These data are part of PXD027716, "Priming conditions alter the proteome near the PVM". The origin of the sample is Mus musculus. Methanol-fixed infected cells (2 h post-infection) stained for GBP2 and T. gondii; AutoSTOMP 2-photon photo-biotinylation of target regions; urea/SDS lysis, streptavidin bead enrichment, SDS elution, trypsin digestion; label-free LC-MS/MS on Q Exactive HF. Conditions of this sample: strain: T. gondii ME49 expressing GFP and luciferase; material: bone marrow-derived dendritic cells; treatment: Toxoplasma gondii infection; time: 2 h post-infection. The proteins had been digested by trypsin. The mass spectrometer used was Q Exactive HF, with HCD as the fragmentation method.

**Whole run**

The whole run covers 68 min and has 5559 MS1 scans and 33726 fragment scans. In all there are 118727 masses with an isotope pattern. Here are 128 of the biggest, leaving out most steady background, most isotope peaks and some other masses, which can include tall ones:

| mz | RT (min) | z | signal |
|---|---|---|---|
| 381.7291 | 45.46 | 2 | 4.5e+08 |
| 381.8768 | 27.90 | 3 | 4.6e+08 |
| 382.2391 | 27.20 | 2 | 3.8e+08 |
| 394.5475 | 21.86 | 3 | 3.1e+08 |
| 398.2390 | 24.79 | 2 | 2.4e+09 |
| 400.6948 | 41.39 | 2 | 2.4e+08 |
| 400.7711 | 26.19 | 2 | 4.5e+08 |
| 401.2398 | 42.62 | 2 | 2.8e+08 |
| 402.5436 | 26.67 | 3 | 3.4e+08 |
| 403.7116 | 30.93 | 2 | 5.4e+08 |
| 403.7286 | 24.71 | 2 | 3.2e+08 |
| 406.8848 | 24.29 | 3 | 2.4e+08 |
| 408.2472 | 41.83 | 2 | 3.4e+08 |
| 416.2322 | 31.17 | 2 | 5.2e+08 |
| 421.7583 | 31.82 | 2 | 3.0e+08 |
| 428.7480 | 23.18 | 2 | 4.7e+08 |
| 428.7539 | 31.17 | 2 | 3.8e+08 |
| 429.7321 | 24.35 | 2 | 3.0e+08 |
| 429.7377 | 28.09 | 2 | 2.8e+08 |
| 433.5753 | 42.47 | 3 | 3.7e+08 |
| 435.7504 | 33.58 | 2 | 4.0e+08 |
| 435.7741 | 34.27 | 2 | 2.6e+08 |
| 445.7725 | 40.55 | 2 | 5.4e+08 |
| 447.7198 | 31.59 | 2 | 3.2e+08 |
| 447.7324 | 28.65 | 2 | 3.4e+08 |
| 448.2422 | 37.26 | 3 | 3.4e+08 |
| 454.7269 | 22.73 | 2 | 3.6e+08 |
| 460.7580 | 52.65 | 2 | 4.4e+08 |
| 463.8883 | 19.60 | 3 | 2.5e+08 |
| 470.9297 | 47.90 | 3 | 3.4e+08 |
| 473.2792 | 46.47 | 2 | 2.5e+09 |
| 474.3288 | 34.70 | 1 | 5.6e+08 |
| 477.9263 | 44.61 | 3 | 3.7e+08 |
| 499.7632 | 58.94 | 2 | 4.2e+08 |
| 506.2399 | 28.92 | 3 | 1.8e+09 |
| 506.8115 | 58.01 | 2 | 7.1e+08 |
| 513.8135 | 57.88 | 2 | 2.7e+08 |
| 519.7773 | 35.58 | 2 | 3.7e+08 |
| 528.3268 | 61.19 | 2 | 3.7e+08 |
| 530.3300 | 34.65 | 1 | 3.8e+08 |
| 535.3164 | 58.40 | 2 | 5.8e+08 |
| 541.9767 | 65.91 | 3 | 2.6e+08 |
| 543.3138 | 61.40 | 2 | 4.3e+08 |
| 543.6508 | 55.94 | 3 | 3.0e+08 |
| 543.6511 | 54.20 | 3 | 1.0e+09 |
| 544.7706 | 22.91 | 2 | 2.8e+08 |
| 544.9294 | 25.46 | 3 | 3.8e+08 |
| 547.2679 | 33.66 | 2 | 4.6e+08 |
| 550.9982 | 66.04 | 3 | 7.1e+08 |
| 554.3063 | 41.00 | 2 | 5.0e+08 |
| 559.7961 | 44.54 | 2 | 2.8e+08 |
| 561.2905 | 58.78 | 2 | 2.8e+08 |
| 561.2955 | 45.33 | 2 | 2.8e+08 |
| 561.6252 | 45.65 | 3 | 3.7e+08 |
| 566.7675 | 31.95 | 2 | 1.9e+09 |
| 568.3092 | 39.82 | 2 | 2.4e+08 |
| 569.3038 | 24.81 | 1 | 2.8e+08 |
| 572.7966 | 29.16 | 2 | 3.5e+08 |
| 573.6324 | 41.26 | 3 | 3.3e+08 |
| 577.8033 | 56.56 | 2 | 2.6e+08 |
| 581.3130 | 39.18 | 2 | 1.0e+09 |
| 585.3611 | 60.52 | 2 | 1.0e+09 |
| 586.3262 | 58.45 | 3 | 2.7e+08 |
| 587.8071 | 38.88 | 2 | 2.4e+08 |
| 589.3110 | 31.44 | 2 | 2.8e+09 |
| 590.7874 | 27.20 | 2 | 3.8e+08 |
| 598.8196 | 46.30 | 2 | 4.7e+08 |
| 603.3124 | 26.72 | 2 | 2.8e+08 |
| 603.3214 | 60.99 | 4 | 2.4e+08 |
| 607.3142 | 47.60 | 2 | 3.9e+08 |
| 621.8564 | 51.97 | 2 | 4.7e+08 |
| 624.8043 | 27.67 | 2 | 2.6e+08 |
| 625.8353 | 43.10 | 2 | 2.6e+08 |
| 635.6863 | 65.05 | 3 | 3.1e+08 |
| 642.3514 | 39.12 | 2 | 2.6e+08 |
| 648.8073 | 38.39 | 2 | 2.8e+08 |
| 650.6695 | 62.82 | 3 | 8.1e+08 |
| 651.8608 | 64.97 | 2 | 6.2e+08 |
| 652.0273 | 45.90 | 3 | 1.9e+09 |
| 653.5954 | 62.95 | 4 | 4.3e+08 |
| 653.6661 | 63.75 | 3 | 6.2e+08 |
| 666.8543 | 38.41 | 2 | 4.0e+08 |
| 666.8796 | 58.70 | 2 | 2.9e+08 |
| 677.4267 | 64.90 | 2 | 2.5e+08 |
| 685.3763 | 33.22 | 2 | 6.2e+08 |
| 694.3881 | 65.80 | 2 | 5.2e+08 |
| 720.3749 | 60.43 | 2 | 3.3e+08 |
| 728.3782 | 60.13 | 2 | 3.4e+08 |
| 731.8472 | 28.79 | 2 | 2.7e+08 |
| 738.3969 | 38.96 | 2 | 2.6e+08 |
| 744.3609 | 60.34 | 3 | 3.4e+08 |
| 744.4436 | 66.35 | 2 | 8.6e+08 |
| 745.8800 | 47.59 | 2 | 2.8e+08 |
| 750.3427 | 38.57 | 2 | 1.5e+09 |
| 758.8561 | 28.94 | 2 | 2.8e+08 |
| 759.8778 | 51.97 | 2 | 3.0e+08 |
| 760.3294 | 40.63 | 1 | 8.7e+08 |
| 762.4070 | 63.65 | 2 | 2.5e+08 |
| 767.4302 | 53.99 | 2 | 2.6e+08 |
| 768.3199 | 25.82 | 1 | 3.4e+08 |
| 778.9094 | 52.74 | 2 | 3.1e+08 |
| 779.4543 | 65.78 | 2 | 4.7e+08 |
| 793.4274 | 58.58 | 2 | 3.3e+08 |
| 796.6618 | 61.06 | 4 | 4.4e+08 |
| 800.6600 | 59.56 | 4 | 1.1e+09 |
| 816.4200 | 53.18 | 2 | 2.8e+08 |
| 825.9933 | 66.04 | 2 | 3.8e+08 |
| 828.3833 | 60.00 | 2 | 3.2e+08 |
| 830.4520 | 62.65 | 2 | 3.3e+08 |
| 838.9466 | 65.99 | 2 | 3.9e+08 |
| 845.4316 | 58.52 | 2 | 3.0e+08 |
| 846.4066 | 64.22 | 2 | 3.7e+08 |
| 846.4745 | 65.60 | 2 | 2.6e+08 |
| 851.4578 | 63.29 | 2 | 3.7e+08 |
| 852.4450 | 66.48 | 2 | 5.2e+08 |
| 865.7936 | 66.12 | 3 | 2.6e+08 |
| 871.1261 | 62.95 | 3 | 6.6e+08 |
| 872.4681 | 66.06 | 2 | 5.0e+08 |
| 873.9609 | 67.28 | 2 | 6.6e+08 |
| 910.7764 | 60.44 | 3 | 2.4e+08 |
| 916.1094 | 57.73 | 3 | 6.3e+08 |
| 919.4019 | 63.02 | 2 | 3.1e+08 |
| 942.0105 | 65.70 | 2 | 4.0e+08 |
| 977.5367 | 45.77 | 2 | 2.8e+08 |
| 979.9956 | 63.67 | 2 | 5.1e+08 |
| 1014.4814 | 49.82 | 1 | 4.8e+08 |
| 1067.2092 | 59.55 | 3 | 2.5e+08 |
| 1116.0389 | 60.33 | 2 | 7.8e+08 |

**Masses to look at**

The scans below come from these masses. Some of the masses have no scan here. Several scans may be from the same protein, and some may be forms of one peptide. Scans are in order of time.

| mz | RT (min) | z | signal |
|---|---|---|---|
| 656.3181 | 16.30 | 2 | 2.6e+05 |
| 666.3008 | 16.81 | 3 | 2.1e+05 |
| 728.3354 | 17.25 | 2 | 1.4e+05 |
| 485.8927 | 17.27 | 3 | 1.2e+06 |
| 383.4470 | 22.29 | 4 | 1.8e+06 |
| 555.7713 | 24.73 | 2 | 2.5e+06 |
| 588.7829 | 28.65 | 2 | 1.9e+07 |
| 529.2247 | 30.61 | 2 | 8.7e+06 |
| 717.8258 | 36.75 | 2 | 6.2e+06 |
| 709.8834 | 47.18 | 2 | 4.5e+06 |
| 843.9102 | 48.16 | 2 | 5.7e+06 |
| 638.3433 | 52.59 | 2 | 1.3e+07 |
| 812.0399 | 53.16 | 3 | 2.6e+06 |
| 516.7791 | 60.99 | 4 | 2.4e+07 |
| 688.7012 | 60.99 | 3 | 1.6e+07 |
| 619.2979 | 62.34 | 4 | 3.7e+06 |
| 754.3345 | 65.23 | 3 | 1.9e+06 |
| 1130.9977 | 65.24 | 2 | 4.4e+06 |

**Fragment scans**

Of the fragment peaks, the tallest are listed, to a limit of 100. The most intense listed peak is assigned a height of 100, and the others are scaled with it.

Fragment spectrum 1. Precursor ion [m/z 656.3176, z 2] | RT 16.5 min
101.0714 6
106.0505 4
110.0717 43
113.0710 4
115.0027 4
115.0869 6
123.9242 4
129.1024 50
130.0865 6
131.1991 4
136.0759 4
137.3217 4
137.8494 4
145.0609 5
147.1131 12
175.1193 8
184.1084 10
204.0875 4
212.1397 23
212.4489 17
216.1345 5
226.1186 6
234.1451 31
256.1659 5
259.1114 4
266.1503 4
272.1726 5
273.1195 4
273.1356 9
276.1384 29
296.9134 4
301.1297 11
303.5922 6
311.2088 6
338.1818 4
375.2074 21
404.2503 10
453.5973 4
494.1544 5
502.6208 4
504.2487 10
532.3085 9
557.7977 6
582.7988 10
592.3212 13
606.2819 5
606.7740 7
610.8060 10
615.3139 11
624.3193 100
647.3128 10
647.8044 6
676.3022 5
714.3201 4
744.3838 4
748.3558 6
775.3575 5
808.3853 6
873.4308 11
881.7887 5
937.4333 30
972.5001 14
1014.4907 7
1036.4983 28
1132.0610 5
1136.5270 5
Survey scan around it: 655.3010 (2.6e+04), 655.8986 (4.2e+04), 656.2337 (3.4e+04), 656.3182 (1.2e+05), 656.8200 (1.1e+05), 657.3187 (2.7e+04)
ID: M[+15.9949]KVEM[+15.9949]EQGLSK
How sure: high
Lower-ranked matches: nothing close
Peak identities: 147.11 y1 +K, 234.15 y2 +S, 404.25 y4 +GL, 532.31 y5 +Q, 808.39 y7 +M[+15.9949]E, 937.43 y8 +E, 1036.50 y9 +V, 582.80 y10²⁺ +K, 276.14 b2 +M[+15.9949]K, 375.21 b3 +V, 504.25 b4 +E, 129.10 y1-H2O, 130.09 y1-NH3, 216.13 y2-H2O, 744.38 y7-CH4SO, 873.43 y8-CH4SO, 972.50 y9-CH4SO, 212.14 b2-CH4SO, 259.11 b2-NH3, 311.21 b3-CH4SO, 1014.49 b9-CH4SO, 624.32 p-CH4SO²⁺, 647.31 p-H2O²⁺, 647.80 p-NH3²⁺, 101.07 imm(Q)

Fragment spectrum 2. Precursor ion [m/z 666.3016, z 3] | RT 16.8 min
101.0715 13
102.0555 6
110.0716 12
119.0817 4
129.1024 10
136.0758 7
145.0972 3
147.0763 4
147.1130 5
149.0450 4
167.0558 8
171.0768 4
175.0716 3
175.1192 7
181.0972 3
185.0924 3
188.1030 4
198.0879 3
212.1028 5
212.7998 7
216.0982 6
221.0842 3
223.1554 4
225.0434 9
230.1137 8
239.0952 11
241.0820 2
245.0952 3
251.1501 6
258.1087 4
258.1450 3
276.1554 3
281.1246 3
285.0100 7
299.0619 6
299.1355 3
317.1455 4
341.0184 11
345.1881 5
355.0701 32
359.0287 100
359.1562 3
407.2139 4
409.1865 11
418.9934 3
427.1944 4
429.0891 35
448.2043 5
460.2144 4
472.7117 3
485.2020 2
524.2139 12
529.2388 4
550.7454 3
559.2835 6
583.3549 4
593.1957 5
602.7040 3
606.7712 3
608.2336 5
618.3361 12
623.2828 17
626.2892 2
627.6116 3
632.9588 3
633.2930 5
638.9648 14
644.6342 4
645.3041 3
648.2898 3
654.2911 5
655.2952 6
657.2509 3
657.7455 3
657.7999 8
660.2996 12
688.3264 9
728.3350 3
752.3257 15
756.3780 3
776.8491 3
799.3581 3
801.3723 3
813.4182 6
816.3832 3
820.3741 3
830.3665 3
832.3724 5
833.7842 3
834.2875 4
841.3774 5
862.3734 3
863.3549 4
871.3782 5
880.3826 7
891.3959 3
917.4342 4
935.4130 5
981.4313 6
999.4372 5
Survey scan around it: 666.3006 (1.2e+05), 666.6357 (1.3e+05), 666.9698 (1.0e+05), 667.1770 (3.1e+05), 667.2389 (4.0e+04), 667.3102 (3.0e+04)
ID: QSTQGKEEQTQEVDSM[+15.9949]R
How sure: high
Lower-ranked matches: nothing close
Peak identities: 175.12 y1 +R, 409.19 y3 +SM[+15.9949], 524.21 y4 +D, 623.28 y5 +V, 752.33 y6 +E, 880.38 y7 +Q, 981.43 y8 +T, 776.85 y13²⁺, 891.40 y15²⁺ +TQ, 216.10 b2 +QS, 317.15 b3 +T, 345.19 y3-CH4SO, 460.21 y4-CH4SO, 559.28 y5-CH4SO, 688.33 y6-CH4SO, 816.38 y7-CH4SO, 862.37 y7-H2O, 863.35 y7-NH3, 917.43 y8-CH4SO, 832.37 y14-NH3²⁺, 198.09 b2-H2O, 299.14 b3-H2O, 427.19 b4-H2O, 485.20 b5-NH3, 871.38 b8-NH3, 999.44 b9-NH3, 550.75 b10-NH3²⁺, 728.34 b13-H2O²⁺, 101.07 a1, 188.10 a2, 660.30 p-H2O³⁺, 359.16 internal EQT, 102.06 imm(E)

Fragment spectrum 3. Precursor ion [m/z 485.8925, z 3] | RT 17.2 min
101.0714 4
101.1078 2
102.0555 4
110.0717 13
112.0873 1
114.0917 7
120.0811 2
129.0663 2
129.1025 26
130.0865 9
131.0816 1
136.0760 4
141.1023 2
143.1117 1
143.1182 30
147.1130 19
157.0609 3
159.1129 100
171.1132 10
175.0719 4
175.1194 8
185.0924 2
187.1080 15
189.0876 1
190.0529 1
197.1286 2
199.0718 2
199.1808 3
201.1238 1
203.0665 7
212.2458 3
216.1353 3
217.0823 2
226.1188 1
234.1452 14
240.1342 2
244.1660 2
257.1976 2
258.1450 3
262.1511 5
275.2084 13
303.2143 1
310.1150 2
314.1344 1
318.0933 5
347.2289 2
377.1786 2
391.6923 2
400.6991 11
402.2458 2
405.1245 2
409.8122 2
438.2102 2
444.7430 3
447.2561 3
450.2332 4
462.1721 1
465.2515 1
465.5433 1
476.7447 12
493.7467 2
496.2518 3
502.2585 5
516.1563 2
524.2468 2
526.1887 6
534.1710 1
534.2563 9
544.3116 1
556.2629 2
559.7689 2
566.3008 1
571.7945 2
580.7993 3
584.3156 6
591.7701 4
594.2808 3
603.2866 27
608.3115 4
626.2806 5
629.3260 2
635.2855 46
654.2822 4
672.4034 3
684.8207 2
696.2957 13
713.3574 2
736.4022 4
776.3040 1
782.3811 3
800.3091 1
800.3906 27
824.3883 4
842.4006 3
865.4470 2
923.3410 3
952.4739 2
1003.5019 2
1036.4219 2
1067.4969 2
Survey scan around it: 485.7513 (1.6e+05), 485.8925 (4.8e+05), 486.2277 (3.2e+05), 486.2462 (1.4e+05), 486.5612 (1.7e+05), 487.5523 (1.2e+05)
ID: SVSDDSEKNM[+15.9949]ISK
How sure: high
Lower-ranked matches: nothing close
Peak identities: 147.11 y1 +K, 234.15 y2 +S, 347.23 y3 +I, 608.31 y5 +NM[+15.9949], 736.40 y6 +K, 865.45 y7 +E, 952.47 y8 +S, 476.74 y8²⁺, 1067.50 y9 +D, 534.26 y9²⁺, 591.77 y10²⁺ +D, 635.29 y11²⁺ +S, 684.82 y12²⁺ +V, 187.11 b2 +SV, 129.10 y1-H2O, 130.09 y1-NH3, 216.14 y2-H2O, 544.31 y5-CH4SO, 672.40 y6-CH4SO, 444.74 y8-CH4SO²⁺, 1003.50 y9-CH4SO, 502.26 y9-CH4SO²⁺, 559.77 y10-CH4SO²⁺, 603.29 y11-CH4SO²⁺, 626.28 y11-H2O²⁺, 159.11 a2, 175.07 internal SD-CO, 189.09 internal SE-CO, 199.07 internal SE-H2O, 201.12 internal IS, 203.07 internal SD, 217.08 internal SE, 240.13 internal EK-H2O, 258.15 internal EK, 318.09 internal SDD, 405.12 internal SDDS, 101.11 imm(K), 102.06 imm(E)

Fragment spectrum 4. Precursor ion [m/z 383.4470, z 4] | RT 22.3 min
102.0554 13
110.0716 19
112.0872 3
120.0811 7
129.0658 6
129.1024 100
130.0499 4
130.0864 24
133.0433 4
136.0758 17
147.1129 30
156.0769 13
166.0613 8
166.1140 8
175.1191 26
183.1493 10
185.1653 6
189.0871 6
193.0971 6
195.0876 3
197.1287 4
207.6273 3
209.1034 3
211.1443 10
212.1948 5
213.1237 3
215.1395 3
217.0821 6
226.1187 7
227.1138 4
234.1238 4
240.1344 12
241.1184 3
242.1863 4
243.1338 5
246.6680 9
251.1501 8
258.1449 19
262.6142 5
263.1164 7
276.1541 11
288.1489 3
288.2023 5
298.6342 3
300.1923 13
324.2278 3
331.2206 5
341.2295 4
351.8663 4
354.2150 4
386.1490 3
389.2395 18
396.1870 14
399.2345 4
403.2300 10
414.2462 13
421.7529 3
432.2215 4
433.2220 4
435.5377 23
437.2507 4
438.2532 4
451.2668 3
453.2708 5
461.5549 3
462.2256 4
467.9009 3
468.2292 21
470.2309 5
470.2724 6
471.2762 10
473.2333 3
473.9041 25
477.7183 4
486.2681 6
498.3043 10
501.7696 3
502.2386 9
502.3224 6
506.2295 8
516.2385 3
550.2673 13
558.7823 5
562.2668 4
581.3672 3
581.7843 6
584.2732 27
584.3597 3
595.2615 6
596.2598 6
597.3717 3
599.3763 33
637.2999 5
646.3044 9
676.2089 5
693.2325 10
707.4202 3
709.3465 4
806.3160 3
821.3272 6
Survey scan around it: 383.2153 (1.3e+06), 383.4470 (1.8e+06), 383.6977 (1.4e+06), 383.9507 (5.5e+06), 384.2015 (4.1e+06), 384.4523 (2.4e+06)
ID: IIHGVGYSEEDRR
How sure: high
Lower-ranked matches: nothing close
Peak identities: 175.12 y1 +R, 331.22 y2 +R, 166.11 y2²⁺, 288.15 y4²⁺ +ED, 396.19 y6²⁺ +SE, 477.72 y7²⁺ +Y, 506.23 y8²⁺ +G, 584.27 y10²⁺ +GV, 435.54 y11³⁺ +H, 709.35 y12²⁺ +I, 473.23 y12³⁺, 102.06 imm(E), 110.07 imm(H), 112.09 imm(R-NH3), 136.08 imm(Y)
Likely also present: LKEC[+57.0215]C[+57.0215]DKPLLEK (4+), giving 147.11 y1, 242.19 b2, 276.15 y2, 389.24 y3, 502.32 y4, 599.38 y5, 806.32 b6

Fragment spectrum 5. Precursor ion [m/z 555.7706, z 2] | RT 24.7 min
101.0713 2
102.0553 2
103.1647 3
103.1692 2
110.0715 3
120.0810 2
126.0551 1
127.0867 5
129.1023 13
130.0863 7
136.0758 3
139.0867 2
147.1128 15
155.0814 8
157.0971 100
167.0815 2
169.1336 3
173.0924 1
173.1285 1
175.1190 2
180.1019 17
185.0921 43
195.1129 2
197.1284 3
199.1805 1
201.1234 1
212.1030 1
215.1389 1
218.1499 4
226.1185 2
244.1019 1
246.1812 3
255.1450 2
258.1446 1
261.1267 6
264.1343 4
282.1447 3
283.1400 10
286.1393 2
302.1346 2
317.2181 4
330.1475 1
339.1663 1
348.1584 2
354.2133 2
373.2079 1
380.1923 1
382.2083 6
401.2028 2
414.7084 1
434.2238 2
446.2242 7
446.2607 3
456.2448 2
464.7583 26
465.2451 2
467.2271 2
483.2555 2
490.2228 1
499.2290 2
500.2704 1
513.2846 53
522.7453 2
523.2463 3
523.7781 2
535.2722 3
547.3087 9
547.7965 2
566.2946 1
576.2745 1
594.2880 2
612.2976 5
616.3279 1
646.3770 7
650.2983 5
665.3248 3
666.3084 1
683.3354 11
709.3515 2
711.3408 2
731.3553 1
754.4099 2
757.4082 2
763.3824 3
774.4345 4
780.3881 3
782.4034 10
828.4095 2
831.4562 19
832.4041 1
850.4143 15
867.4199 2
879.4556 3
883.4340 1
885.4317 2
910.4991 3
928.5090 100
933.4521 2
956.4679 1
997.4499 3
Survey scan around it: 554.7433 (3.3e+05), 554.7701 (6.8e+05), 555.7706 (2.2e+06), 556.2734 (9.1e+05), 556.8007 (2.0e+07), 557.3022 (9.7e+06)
ID: IM[+15.9949]SIDTSEAK
How sure: fairly high
Lower-ranked matches: nothing close
Peak identities: 147.11 y1 +K, 218.15 y2 +A, 434.22 y4 +SE, 535.27 y5 +T, 650.30 y6 +D, 763.38 y7 +I, 850.41 y8 +S, 997.45 y9 +M[+15.9949], 499.23 y9²⁺, 261.13 b2 +IM[+15.9949], 348.16 b3 +S, 576.27 b5 +ID, 129.10 y1-H2O, 130.09 y1-NH3, 201.12 y2-NH3, 832.40 y8-H2O, 933.45 y9-CH4SO, 467.23 y9-CH4SO²⁺, 490.22 y9-H2O²⁺, 197.13 b2-CH4SO, 330.15 b3-H2O, 102.06 imm(E)

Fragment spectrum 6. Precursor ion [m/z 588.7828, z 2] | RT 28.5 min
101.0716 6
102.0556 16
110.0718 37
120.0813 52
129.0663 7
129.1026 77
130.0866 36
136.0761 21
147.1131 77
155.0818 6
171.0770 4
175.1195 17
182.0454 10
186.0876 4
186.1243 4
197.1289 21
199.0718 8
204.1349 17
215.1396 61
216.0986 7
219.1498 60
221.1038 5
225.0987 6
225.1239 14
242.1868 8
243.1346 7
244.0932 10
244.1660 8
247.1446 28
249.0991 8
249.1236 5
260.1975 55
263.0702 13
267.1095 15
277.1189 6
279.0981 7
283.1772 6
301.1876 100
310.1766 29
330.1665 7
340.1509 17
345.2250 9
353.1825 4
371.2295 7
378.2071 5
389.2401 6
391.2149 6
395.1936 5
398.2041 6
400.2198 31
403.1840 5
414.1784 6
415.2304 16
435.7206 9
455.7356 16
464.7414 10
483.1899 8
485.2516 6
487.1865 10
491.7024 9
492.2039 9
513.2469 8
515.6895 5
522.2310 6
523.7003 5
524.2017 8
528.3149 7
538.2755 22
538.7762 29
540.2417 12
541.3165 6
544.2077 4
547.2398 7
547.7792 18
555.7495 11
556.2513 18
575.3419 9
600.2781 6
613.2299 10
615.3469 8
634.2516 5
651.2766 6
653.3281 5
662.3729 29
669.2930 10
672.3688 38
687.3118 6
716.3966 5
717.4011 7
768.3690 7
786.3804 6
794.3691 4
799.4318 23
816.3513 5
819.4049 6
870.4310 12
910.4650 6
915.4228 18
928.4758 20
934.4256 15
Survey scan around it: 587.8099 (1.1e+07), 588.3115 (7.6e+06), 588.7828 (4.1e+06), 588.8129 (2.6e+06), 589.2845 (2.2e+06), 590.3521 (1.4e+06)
ID: EIDM[+15.9949]GSLNPGK
How sure: high
Lower-ranked matches: nothing close
Peak identities: 147.11 y1 +K, 204.13 y2 +G, 301.19 y3 +P, 415.23 y4 +N, 528.31 y5 +L, 615.35 y6 +S, 672.37 y7 +G, 819.40 y8 +M[+15.9949], 934.43 y9 +D, 243.13 b2 +EI, 129.10 y1-H2O, 130.09 y1-NH3, 186.12 y2-H2O, 283.18 y3-H2O, 398.20 y4-NH3, 870.43 y9-CH4SO, 225.12 b2-H2O, 340.15 b3-H2O, 487.19 b4-H2O, 544.21 b5-H2O, 102.06 a1, 215.14 a2, 330.17 a3
Likely also present: VFEHSSVELK (2+), giving 247.14 b2, 260.20 y2, 389.24 y3, 513.25 b4, 575.34 y5, 600.28 b5, 662.37 y6, 687.31 b6, 786.38 b7, 799.43 y7, 915.42 b8, 928.48 y8

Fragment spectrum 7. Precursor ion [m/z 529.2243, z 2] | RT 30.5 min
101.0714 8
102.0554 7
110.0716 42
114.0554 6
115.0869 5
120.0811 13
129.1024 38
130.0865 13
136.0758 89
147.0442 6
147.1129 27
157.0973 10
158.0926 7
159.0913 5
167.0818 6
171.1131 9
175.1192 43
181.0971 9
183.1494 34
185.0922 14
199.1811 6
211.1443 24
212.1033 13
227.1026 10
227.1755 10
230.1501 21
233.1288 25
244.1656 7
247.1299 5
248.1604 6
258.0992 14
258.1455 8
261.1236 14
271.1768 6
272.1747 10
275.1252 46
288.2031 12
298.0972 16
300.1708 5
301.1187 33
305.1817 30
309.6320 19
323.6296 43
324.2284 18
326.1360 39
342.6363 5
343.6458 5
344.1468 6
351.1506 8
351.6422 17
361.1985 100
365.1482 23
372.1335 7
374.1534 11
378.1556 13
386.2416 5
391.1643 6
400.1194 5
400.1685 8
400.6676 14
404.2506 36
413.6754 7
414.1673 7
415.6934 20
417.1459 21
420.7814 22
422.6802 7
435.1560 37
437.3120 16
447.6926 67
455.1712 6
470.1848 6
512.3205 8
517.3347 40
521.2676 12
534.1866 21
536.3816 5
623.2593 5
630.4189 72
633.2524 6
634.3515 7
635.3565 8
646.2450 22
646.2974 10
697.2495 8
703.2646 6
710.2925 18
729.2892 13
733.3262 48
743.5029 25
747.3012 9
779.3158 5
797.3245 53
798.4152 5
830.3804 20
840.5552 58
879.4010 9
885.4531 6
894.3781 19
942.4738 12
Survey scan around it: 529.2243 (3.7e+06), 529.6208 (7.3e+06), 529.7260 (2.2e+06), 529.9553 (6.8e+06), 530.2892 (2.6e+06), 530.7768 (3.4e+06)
ID: YPSSM[+15.9949]DWR
How sure: high
Lower-ranked matches: nothing close
Peak identities: 175.12 y1 +R, 361.20 y2 +W, 623.26 y4 +M[+15.9949]D, 710.29 y5 +S, 797.32 y6 +S, 894.38 y7 +P, 447.69 y7²⁺, 261.12 b2 +YP, 697.25 b6, 158.09 y1-NH3, 646.30 y5-CH4SO, 733.33 y6-CH4SO, 779.32 y6-H2O, 830.38 y7-CH4SO, 415.69 y7-CH4SO²⁺, 633.25 b6-CH4SO, 233.13 a2, 534.19 internal PSSM[+15.9949]D, 136.08 imm(Y), 159.09 imm(W)

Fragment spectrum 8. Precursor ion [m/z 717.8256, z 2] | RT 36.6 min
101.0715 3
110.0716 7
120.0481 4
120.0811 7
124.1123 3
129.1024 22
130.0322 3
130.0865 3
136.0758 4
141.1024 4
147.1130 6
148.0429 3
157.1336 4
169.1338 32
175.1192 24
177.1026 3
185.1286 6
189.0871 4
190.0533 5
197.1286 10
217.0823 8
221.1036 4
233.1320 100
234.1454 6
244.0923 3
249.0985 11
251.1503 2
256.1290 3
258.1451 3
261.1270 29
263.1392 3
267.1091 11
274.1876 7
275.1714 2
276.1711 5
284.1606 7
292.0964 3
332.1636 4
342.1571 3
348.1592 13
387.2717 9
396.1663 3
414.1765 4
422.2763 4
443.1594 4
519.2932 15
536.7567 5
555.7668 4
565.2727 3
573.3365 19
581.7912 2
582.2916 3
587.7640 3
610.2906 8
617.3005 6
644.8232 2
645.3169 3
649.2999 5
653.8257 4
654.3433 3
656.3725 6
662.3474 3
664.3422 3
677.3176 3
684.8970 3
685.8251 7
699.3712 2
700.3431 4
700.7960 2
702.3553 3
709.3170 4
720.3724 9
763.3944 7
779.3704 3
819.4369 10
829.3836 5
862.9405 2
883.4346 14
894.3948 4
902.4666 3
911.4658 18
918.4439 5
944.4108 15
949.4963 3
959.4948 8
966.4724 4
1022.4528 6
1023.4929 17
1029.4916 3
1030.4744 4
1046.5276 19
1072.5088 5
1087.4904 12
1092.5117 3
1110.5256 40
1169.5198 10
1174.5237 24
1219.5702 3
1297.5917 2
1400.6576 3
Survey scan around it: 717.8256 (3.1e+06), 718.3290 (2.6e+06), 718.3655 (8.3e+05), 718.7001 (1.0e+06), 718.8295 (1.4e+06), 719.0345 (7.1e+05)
ID: M[+15.9949]ISGM[+31.9898]YMGELVR
How sure: low
Lower-ranked matches: M[+15.9949]ISGMYM[+31.9898]GELVR, low
Peak identities (first sequence): 175.12 y1 +R, 274.19 y2 +V, 387.27 y3 +L, 573.34 y5 +GE, 1030.47 y8 +M[+31.9898]YM, 1087.49 y9 +G, 1174.52 y10 +S, 587.76 y10²⁺, 261.13 b2 +M[+15.9949]I, 348.16 b3 +S, 197.13 b2-CH4SO, 284.16 b3-CH4SO, 120.05 a1, 233.13 a2, 685.83 p-CH4SO²⁺, 709.32 p-NH3²⁺, 258.15 internal ISG, 136.08 imm(Y)

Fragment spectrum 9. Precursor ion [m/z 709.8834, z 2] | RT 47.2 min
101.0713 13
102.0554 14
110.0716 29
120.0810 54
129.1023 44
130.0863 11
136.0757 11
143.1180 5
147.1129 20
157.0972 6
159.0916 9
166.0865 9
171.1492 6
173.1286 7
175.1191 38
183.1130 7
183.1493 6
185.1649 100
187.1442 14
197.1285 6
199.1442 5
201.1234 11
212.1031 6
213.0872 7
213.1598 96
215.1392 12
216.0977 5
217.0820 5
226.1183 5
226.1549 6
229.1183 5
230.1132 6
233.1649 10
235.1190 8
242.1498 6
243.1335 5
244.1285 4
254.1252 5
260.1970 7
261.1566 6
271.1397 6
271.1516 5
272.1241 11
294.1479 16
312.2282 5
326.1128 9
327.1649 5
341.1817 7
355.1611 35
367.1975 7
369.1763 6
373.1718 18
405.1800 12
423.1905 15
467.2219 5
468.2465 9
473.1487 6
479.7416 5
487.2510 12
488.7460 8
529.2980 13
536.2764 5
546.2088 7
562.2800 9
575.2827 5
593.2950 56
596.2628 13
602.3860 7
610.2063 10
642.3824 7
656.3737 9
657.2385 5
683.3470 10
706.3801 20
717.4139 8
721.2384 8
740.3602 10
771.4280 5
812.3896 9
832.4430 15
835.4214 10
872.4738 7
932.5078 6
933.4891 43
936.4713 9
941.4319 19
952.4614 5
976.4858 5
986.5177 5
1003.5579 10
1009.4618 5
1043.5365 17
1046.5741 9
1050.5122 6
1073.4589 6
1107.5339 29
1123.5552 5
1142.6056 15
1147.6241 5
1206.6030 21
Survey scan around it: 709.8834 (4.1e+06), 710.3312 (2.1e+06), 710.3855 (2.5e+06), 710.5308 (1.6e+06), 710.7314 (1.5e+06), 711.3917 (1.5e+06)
ID: LVVGNTEIGIEM[+15.9949]K
How sure: high
Lower-ranked matches: nothing close
Peak identities: 147.11 y1 +K, 294.15 y2 +M[+15.9949], 423.19 y3 +E, 536.28 y4 +I, 593.30 y5 +G, 706.38 y6 +I, 835.42 y7 +E, 936.47 y8 +T, 1050.51 y9 +N, 1107.53 y10 +G, 1206.60 y11 +V, 213.16 b2 +LV, 312.23 b3 +V, 129.10 y1-H2O, 130.09 y1-NH3, 405.18 y3-H2O, 529.30 y5-CH4SO, 575.28 y5-H2O, 642.38 y6-CH4SO, 771.43 y7-CH4SO, 872.47 y8-CH4SO, 986.52 y9-CH4SO, 1043.54 y10-CH4SO, 1142.61 y11-CH4SO, 185.16 a2, 271.14 internal VGN, 102.06 imm(E)

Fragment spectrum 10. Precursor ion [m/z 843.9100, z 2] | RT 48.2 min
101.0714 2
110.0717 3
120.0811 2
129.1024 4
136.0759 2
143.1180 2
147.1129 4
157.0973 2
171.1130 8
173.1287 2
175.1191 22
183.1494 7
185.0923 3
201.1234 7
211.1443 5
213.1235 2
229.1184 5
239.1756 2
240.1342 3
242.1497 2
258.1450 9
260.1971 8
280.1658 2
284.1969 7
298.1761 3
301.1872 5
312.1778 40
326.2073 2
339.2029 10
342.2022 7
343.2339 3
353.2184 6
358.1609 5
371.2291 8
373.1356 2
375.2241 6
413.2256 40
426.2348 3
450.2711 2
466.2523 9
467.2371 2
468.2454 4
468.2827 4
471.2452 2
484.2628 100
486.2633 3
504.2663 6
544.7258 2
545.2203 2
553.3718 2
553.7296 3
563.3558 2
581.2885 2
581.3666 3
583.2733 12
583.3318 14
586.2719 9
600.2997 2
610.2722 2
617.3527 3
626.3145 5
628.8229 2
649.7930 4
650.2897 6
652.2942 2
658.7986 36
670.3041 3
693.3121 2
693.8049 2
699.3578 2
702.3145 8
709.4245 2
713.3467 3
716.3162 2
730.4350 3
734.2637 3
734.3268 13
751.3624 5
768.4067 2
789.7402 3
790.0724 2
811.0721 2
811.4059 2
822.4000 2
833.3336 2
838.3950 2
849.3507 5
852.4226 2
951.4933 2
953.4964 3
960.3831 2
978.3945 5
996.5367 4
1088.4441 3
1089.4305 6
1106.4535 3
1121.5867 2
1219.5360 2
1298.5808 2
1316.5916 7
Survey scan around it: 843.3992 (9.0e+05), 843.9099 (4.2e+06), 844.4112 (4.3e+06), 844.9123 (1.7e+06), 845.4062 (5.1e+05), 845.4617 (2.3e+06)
ID: LGLSPLQEDC[+47.9847]VATHR
How sure: fairly high
Lower-ranked matches: nothing close
Peak identities: 175.12 y1 +R, 312.18 y2 +H, 413.23 y3 +T, 484.26 y4 +A, 583.33 y5 +V, 734.33 y6 +C[+47.9847], 849.35 y7 +D, 978.39 y8 +E, 1106.45 y9 +Q, 553.73 y9²⁺, 1219.54 y10 +L, 610.27 y10²⁺, 1316.59 y11 +P, 658.80 y11²⁺, 702.31 y12²⁺ +S, 171.11 b2 +LG, 284.20 b3 +L, 371.23 b4 +S, 468.28 b5 +P, 581.37 b6 +L, 709.42 b7 +Q, 953.50 b9 +ED, 466.25 y4-H2O, 467.24 y4-NH3, 716.32 y6-H2O, 960.38 y8-H2O, 1088.44 y9-H2O, 1089.43 y9-NH3, 544.73 y9-H2O²⁺, 545.22 y9-NH3²⁺, 1298.58 y11-H2O, 649.79 y11-H2O²⁺, 650.29 y11-NH3²⁺, 693.31 y12-H2O²⁺, 693.80 y12-NH3²⁺, 353.22 b4-H2O, 450.27 b5-H2O, 563.36 b6-H2O, 143.12 a2, 343.23 a4, 553.37 a6, 157.10 internal SP-CO, 173.13 internal LS-CO, 183.15 internal PL-CO, 185.09 internal SP, 201.12 internal LS, 211.14 internal PL, 240.13 internal GLS-H2O, 242.15 internal LQ, 258.15 internal GLS, 280.17 internal LSP-H2O, 298.18 internal LSP, 339.20 internal PLQ, 373.14 internal QED, 426.23 internal SPLQ, 468.25 internal PLQE, 583.27 internal PLQED, 734.26 internal PLQEDC[+47.9847], 101.07 imm(Q), 110.07 imm(H)

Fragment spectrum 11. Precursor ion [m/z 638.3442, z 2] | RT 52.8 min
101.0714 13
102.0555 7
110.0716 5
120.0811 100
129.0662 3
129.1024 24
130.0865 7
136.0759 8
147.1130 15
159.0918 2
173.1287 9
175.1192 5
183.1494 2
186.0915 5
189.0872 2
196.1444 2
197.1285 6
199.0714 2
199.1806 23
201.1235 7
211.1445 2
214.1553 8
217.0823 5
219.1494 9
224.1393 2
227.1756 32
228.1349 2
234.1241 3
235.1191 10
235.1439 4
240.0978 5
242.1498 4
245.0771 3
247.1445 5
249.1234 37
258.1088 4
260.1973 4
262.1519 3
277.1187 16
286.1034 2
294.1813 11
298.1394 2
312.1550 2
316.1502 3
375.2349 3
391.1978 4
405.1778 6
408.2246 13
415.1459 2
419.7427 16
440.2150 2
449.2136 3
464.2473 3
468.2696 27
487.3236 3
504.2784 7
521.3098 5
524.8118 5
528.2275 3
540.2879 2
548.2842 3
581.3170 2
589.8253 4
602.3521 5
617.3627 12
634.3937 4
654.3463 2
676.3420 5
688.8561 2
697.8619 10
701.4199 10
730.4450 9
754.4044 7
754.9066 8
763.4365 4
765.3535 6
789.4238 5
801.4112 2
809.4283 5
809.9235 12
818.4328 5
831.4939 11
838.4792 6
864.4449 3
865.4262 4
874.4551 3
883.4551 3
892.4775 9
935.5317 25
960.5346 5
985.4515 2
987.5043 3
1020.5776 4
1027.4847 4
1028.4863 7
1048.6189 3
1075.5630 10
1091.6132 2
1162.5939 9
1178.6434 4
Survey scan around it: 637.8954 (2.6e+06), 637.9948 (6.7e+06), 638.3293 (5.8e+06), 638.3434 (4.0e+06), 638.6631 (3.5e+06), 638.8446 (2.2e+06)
ID: LSDETLLEISR
How sure: fairly high
Lower-ranked matches: nothing close
Peak identities: 175.12 y1 +R, 262.15 y2 +S, 375.23 y3 +I, 504.28 y4 +E, 617.36 y5 +L, 730.45 y6 +L, 831.49 y7 +T, 960.53 y8 +E, 1075.56 y9 +D, 1162.59 y10 +S, 201.12 b2 +LS, 316.15 b3 +D, 298.14 b3-H2O, 528.23 b5-H2O, 754.40 b7-H2O, 173.13 a2, 102.06 imm(E)
Likely also present: FEQLSESAKEELINFK (3+), giving 147.11 y1, 277.12 b2, 294.18 y2, 405.18 b3, 408.22 y3, 521.31 y4, 634.39 y5, 763.44 y6, 892.48 y7, 1020.58 y8, 1091.61 y9, 1178.64 y10

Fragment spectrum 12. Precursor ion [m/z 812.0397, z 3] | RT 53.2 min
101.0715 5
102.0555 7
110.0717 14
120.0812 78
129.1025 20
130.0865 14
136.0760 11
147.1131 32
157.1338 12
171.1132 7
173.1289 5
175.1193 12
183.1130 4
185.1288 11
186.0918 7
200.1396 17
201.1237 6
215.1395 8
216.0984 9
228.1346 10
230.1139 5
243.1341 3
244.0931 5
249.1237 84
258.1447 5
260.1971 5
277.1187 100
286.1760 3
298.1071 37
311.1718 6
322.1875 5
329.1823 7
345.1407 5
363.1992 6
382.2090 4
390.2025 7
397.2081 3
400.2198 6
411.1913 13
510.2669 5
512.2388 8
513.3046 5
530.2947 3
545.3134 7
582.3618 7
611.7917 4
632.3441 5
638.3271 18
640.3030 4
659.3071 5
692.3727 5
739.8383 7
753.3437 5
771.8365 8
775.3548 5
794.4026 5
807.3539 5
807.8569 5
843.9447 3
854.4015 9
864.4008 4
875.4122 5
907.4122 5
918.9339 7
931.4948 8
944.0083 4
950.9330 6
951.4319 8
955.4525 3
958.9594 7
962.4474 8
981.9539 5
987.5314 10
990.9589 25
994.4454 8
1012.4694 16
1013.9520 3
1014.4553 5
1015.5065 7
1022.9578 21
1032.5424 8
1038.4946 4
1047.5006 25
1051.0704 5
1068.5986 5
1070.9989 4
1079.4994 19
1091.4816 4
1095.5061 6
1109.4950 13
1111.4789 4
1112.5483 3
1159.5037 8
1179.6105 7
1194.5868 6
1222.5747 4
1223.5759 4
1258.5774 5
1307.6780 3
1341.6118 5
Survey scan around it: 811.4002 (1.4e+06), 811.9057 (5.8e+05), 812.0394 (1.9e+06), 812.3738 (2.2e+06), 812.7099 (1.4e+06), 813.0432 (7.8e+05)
ID: FELGSSSIAHM[+15.9949]VM[+15.9949]GTTDQFSTR
How sure: high
Lower-ranked matches: nothing close
Peak identities: 175.12 y1 +R, 363.20 y3 +ST, 510.27 y4 +F, 638.33 y5 +Q, 854.40 y7 +TD, 955.45 y8 +T, 1012.47 y9 +G, 1159.50 y10 +M[+15.9949], 1258.58 y11 +V, 771.84 y13²⁺ +HM[+15.9949], 807.35 y14²⁺ +A, 907.41 y16²⁺ +SI, 950.93 y17²⁺ +S, 994.45 y18²⁺ +S, 1022.96 y19²⁺ +G, 1079.50 y20²⁺ +L, 277.12 b2 +FE, 390.20 b3 +L, 1095.51 y10-CH4SO, 1341.61 y12-CH4SO, 739.84 y13-CH4SO²⁺, 775.35 y14-CH4SO²⁺, 875.41 y16-CH4SO²⁺, 918.93 y17-CH4SO²⁺, 962.45 y18-CH4SO²⁺, 990.96 y19-CH4SO²⁺, 1013.95 y19-H2O²⁺, 1047.50 y20-CH4SO²⁺, 249.12 a2, 157.13 internal IA-CO, 171.11 internal LG, 173.13 internal SI-CO, 183.11 internal SI-H2O, 185.13 internal IA, 201.12 internal SI, 215.14 internal EL-CO, 216.10 internal DQ-CO, 243.13 internal EL, 244.09 internal DQ, 258.14 internal LGS, 322.19 internal IAH, 345.14 internal TDQ, 101.07 imm(Q), 102.06 imm(E), 110.07 imm(H), 120.08 imm(F), 807.86 y14²⁺+i, 951.43 y17²⁺+i, 1014.46 y19-H2O²⁺+i

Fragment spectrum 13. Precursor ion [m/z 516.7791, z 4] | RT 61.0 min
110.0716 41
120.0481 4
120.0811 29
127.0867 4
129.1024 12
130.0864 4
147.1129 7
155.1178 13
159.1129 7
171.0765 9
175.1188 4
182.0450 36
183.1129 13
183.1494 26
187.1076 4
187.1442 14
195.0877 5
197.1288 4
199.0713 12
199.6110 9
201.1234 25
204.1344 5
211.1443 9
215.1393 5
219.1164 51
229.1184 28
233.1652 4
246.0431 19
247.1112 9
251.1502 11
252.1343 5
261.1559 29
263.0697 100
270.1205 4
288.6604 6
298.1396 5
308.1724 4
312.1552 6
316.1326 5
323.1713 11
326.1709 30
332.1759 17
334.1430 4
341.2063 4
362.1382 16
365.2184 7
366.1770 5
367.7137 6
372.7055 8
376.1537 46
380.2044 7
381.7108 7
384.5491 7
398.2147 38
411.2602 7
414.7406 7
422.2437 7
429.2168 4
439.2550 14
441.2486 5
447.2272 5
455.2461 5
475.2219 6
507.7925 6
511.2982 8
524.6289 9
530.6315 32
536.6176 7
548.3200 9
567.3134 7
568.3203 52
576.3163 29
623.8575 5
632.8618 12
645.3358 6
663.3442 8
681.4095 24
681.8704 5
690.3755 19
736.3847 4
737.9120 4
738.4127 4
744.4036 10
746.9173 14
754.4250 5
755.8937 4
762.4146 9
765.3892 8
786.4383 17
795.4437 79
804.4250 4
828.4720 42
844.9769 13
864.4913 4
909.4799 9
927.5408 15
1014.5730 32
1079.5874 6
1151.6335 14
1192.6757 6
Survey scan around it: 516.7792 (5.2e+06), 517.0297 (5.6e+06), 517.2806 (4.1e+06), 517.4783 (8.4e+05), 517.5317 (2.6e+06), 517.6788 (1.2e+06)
ID: IDM[+15.9949]VPIDLHSVFLGIHGGK
How sure: high
Lower-ranked matches: nothing close
Peak identities: 147.11 y1 +K, 204.13 y2 +G, 261.16 y3 +G, 398.21 y4 +H, 199.61 y4²⁺, 511.30 y5 +I, 568.32 y6 +G, 681.41 y7 +L, 341.21 y7²⁺, 828.47 y8 +F, 414.74 y8²⁺, 927.54 y9 +V, 1014.57 y10 +S, 507.79 y10²⁺, 1151.63 y11 +H, 576.32 y11²⁺, 384.55 y11³⁺, 632.86 y12²⁺ +L, 422.24 y12³⁺, 690.38 y13²⁺ +D, 746.92 y14²⁺ +I, 795.44 y15²⁺ +P, 530.63 y15³⁺, 844.98 y16²⁺ +V, 229.12 b2 +ID, 376.15 b3 +M[+15.9949], 475.22 b4 +V, 129.10 y1-H2O, 130.09 y1-NH3, 187.11 y2-NH3, 380.20 y4-H2O, 567.31 y11-H2O²⁺, 623.86 y12-H2O²⁺, 737.91 y14-H2O²⁺, 786.44 y15-H2O²⁺, 312.16 b3-CH4SO, 736.38 b7-CH4SO, 201.12 a2, 447.23 a4, 183.15 internal PI-CO, 195.09 internal HG, 197.13 internal VP, 211.14 internal PI, 219.12 internal M[+15.9949]V-CO, 247.11 internal M[+15.9949]V, 251.15 internal LH, 263.07 internal DM[+15.9949], 308.17 internal GIH, 326.17 internal PID, 362.14 internal DM[+15.9949]V, 366.18 internal DLH, 439.26 internal PIDL, 663.34 internal PIDLHS, 110.07 imm(H), 120.08 imm(F), 738.41 y14-H2O²⁺+i

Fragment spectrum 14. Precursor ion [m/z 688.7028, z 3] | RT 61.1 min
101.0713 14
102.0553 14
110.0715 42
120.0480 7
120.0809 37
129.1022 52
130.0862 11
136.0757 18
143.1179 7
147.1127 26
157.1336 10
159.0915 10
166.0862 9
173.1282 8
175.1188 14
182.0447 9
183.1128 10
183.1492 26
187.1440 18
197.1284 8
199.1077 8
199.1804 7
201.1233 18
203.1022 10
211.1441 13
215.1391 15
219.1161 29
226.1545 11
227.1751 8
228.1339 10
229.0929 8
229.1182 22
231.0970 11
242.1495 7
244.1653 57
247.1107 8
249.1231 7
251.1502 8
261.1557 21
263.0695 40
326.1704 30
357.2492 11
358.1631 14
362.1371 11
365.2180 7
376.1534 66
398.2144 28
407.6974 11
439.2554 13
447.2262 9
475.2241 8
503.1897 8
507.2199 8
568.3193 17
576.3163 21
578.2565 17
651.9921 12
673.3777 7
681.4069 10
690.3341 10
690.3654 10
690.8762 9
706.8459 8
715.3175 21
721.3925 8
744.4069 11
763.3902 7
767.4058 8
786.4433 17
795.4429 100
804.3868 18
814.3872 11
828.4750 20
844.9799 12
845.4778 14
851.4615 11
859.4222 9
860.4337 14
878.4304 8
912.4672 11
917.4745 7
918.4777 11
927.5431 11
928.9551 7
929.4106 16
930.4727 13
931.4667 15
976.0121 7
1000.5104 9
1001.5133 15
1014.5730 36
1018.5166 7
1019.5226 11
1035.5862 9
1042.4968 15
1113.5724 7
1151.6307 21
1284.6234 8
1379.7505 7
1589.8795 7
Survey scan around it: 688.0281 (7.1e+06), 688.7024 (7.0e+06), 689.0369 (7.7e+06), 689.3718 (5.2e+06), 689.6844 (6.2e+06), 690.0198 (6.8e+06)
Same neutral mass as scan 13, in a different charge state and at about the same time. Recurring here: scan 13's y7, y8, y9, y10, y11, y11²⁺, y15²⁺ and y16²⁺.
ID: IDM[+15.9949]VPIDLHSVFLGIHGGK
How sure: high
Lower-ranked matches: nothing close
Peak identities: 147.11 y1 +K, 261.16 y3 +GG, 398.21 y4 +H, 568.32 y6 +GI, 681.41 y7 +L, 828.48 y8 +F, 927.54 y9 +V, 1014.57 y10 +S, 1151.63 y11 +H, 576.32 y11²⁺, 1379.75 y13 +DL, 1589.88 y15 +PI, 795.44 y15²⁺, 844.98 y16²⁺ +V, 976.01 y18²⁺ +DM[+15.9949], 229.12 b2 +ID, 376.15 b3 +M[+15.9949], 475.22 b4 +V, 129.10 y1-H2O, 130.09 y1-NH3, 786.44 y15-H2O²⁺, 201.12 a2, 447.23 a4, 326.17 internal PID, 362.14 internal DM[+15.9949]V, 439.26 internal PIDL, 110.07 imm(H), 120.08 imm(F), 845.48 y16²⁺+i
Likely also present: LPTETLQELLDVHAAC[+57.0215]EK (3+), giving 211.14 b2, 507.22 y4, 578.26 y5, 715.32 y6, 814.39 y7, 912.47 b8, 929.41 y8, 1042.50 y9, 1284.62 y11

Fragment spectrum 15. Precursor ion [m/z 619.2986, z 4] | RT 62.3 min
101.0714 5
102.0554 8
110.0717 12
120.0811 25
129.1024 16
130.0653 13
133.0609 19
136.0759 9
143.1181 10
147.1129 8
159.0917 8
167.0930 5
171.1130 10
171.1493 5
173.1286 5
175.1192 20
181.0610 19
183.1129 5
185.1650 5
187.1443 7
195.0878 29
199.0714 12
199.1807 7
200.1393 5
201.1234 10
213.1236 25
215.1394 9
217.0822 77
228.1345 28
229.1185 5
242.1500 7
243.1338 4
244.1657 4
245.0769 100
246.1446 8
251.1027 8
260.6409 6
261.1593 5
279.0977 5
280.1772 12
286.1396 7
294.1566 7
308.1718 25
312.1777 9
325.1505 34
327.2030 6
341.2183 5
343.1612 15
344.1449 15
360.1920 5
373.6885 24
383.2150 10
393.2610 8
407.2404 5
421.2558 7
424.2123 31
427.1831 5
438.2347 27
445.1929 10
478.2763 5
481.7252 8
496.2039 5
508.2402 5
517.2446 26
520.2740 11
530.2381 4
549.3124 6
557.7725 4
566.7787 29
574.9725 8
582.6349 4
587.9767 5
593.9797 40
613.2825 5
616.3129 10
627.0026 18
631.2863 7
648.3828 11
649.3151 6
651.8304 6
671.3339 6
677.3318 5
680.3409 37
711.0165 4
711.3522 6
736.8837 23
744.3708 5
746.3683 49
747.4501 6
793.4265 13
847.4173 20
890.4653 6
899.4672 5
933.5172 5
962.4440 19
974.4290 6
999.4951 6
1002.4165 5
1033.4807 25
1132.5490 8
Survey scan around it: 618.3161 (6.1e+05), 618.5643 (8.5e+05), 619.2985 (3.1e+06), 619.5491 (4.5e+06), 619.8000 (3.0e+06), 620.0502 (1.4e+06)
ID: DEVTC[+47.9847]VGHIIGAVVADTPEHAHR
How sure: fairly high
Lower-ranked matches: nothing close
Peak identities: 175.12 y1 +R, 312.18 y2 +H, 383.22 y3 +A, 520.27 y4 +H, 260.64 y4²⁺, 649.32 y5 +E, 746.37 y6 +P, 373.69 y6²⁺, 847.42 y7 +T, 424.21 y7²⁺, 962.44 y8 +D, 481.73 y8²⁺, 1033.48 y9 +A, 517.24 y9²⁺, 1132.55 y10 +V, 566.78 y10²⁺, 616.31 y11²⁺ +V, 651.83 y12²⁺ +A, 680.34 y13²⁺ +G, 736.88 y14²⁺ +I, 793.43 y15²⁺ +I, 574.97 y16³⁺ +H, 890.47 y17²⁺ +G, 593.98 y17³⁺, 627.00 y18³⁺ +V, 677.33 y19³⁺ +C[+47.9847], 711.02 y20³⁺ +T, 245.08 b2 +DE, 344.14 b3 +V, 445.19 b4 +T, 1002.42 b9, 508.24 y9-H2O²⁺, 557.77 y10-H2O²⁺, 671.33 y13-H2O²⁺, 427.18 b4-H2O, 613.28 b12-H2O²⁺, 217.08 a2, 974.43 a9, 143.12 internal IG-CO, 167.09 internal GH-CO, 171.11 internal IG, 173.13 internal VT-CO, 183.11 internal VT-H2O, 195.09 internal GH, 201.12 internal VT, 228.13 internal GAV, 229.12 internal EV, 242.15 internal IGA, 286.14 internal VAD, 294.16 internal VGH, 308.17 internal GHI, 327.20 internal GAVV, 341.22 internal IGAV, 407.24 internal VGHI, 421.26 internal GHII, 102.06 imm(E), 110.07 imm(H), 711.35 y20³⁺+i

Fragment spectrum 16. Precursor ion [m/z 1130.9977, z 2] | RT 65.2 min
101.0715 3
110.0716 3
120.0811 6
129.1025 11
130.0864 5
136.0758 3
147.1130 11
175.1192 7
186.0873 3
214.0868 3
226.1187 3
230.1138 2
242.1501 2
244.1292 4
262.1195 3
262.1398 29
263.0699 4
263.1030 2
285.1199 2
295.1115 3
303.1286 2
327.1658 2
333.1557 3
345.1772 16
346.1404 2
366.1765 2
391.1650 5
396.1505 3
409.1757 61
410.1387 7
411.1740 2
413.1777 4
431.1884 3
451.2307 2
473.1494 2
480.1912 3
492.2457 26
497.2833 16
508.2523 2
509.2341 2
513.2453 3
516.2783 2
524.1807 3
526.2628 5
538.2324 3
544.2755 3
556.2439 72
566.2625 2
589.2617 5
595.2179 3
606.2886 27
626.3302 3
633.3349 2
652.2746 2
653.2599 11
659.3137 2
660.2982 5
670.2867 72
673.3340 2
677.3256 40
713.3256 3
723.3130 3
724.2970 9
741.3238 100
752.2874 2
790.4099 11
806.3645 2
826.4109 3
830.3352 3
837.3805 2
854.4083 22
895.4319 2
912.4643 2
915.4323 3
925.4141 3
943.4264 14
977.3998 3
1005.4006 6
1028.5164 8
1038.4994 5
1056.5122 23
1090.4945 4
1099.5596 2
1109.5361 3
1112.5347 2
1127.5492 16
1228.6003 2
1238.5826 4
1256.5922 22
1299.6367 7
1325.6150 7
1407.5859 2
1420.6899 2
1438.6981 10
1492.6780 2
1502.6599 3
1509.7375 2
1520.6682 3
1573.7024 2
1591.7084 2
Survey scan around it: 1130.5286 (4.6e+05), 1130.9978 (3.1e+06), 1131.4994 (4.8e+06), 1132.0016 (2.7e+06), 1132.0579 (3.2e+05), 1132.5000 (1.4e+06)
ID: GSGTQLFDHIAEC[+47.9847]LANFM[+15.9949]DK
How sure: fairly high
Lower-ranked matches: nothing close
Peak identities: 147.11 y1 +K, 262.14 y2 +D, 409.18 y3 +M[+15.9949], 556.24 y4 +F, 670.29 y5 +N, 741.32 y6 +A, 854.41 y7 +L, 1005.40 y8 +C[+47.9847], 303.13 b4, 431.19 b5 +Q, 544.28 b6 +L, 806.36 b8 +FD, 943.43 b9 +H, 1056.51 b10 +I, 1127.55 b11 +A, 1256.59 b12 +E, 1407.59 b13 +C[+47.9847], 1520.67 b14 +L, 1591.71 b15 +A, 129.10 y1-H2O, 130.09 y1-NH3, 244.13 y2-H2O, 345.18 y3-CH4SO, 391.17 y3-H2O, 492.25 y4-CH4SO, 538.23 y4-H2O, 606.29 y5-CH4SO, 652.27 y5-H2O, 653.26 y5-NH3, 677.33 y6-CH4SO, 723.31 y6-H2O, 724.30 y6-NH3, 790.41 y7-CH4SO, 837.38 y7-NH3, 285.12 b4-H2O, 413.18 b5-H2O, 526.26 b6-H2O, 673.33 b7-H2O, 925.41 b9-H2O, 1038.50 b10-H2O, 1109.54 b11-H2O, 1238.58 b12-H2O, 1502.66 b14-H2O, 1573.70 b15-H2O, 516.28 a6, 915.43 a9, 1028.52 a10, 1099.56 a11, 1228.60 a12, 1492.68 a14, 186.09 internal AN, 230.11 internal TQ, 242.15 internal QL, 262.12 internal NF, 263.07 internal M[+15.9949]D, 263.10 internal FD, 295.11 internal FM[+15.9949], 333.16 internal ANF, 366.18 internal DHI, 410.14 internal FM[+15.9949]D, 451.23 internal HIAE, 480.19 internal ANFM[+15.9949], 513.25 internal LFDH, 524.18 internal NFM[+15.9949]D, 101.07 imm(Q), 110.07 imm(H), 120.08 imm(F)

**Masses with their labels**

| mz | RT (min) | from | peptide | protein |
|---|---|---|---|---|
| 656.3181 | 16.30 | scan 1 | M[+15.9949]KVEM[+15.9949]EQGLSK | Hk2 |
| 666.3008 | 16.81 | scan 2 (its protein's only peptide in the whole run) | QSTQGKEEQTQEVDSM[+15.9949]R | Etv3 (rests on one peptide) |
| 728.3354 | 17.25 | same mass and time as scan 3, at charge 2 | SVSDDSEKNM[+15.9949]ISK | Cul3 |
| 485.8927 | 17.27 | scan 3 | SVSDDSEKNM[+15.9949]ISK | Cul3 |
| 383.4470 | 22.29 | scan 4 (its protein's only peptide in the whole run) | IIHGVGYSEEDRR | Gna15 (rests on one peptide) |
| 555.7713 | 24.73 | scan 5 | IM[+15.9949]SIDTSEAK | Xdh |
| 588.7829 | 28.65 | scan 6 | EIDM[+15.9949]GSLNPGK | Hk2 |
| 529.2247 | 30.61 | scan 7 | YPSSM[+15.9949]DWR | Ctsh |
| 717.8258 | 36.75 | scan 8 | M[+15.9949]ISGM[+31.9898]YMGELVR (site uncertain) | Hk2 |
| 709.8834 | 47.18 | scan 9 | LVVGNTEIGIEM[+15.9949]K | Xdh |
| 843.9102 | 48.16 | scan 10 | LGLSPLQEDC[+47.9847]VATHR | Hk2 |
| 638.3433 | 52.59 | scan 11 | LSDETLLEISR | Hk2 |
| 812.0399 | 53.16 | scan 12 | FELGSSSIAHM[+15.9949]VM[+15.9949]GTTDQFSTR | Erap1 |
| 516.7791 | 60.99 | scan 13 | IDM[+15.9949]VPIDLHSVFLGIHGGK | Il1rn (or a close relative) |
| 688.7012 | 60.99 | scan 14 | IDM[+15.9949]VPIDLHSVFLGIHGGK | Il1rn (or a close relative) |
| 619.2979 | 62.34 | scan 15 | DEVTC[+47.9847]VGHIIGAVVADTPEHAHR | Xdh |
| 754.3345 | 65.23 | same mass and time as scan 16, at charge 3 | GSGTQLFDHIAEC[+47.9847]LANFM[+15.9949]DK | Hk2 |
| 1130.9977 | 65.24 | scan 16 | GSGTQLFDHIAEC[+47.9847]LANFM[+15.9949]DK | Hk2 |

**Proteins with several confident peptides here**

- Scans 1, 6, 8, 10, 11 and 16: 6 peptides of Hexokinase-2 (Hk2, O08528). These scans cover residues 31-41, 121-140, 280-290, 296-307, 359-373 and 491-501 of its 917 residues.
- Scans 5, 9 and 15: 3 peptides of Xanthine dehydrogenase/oxidase (Xdh, Q00519). These scans cover residues 259-271, 620-629 and 661-683 of its 1335 residues.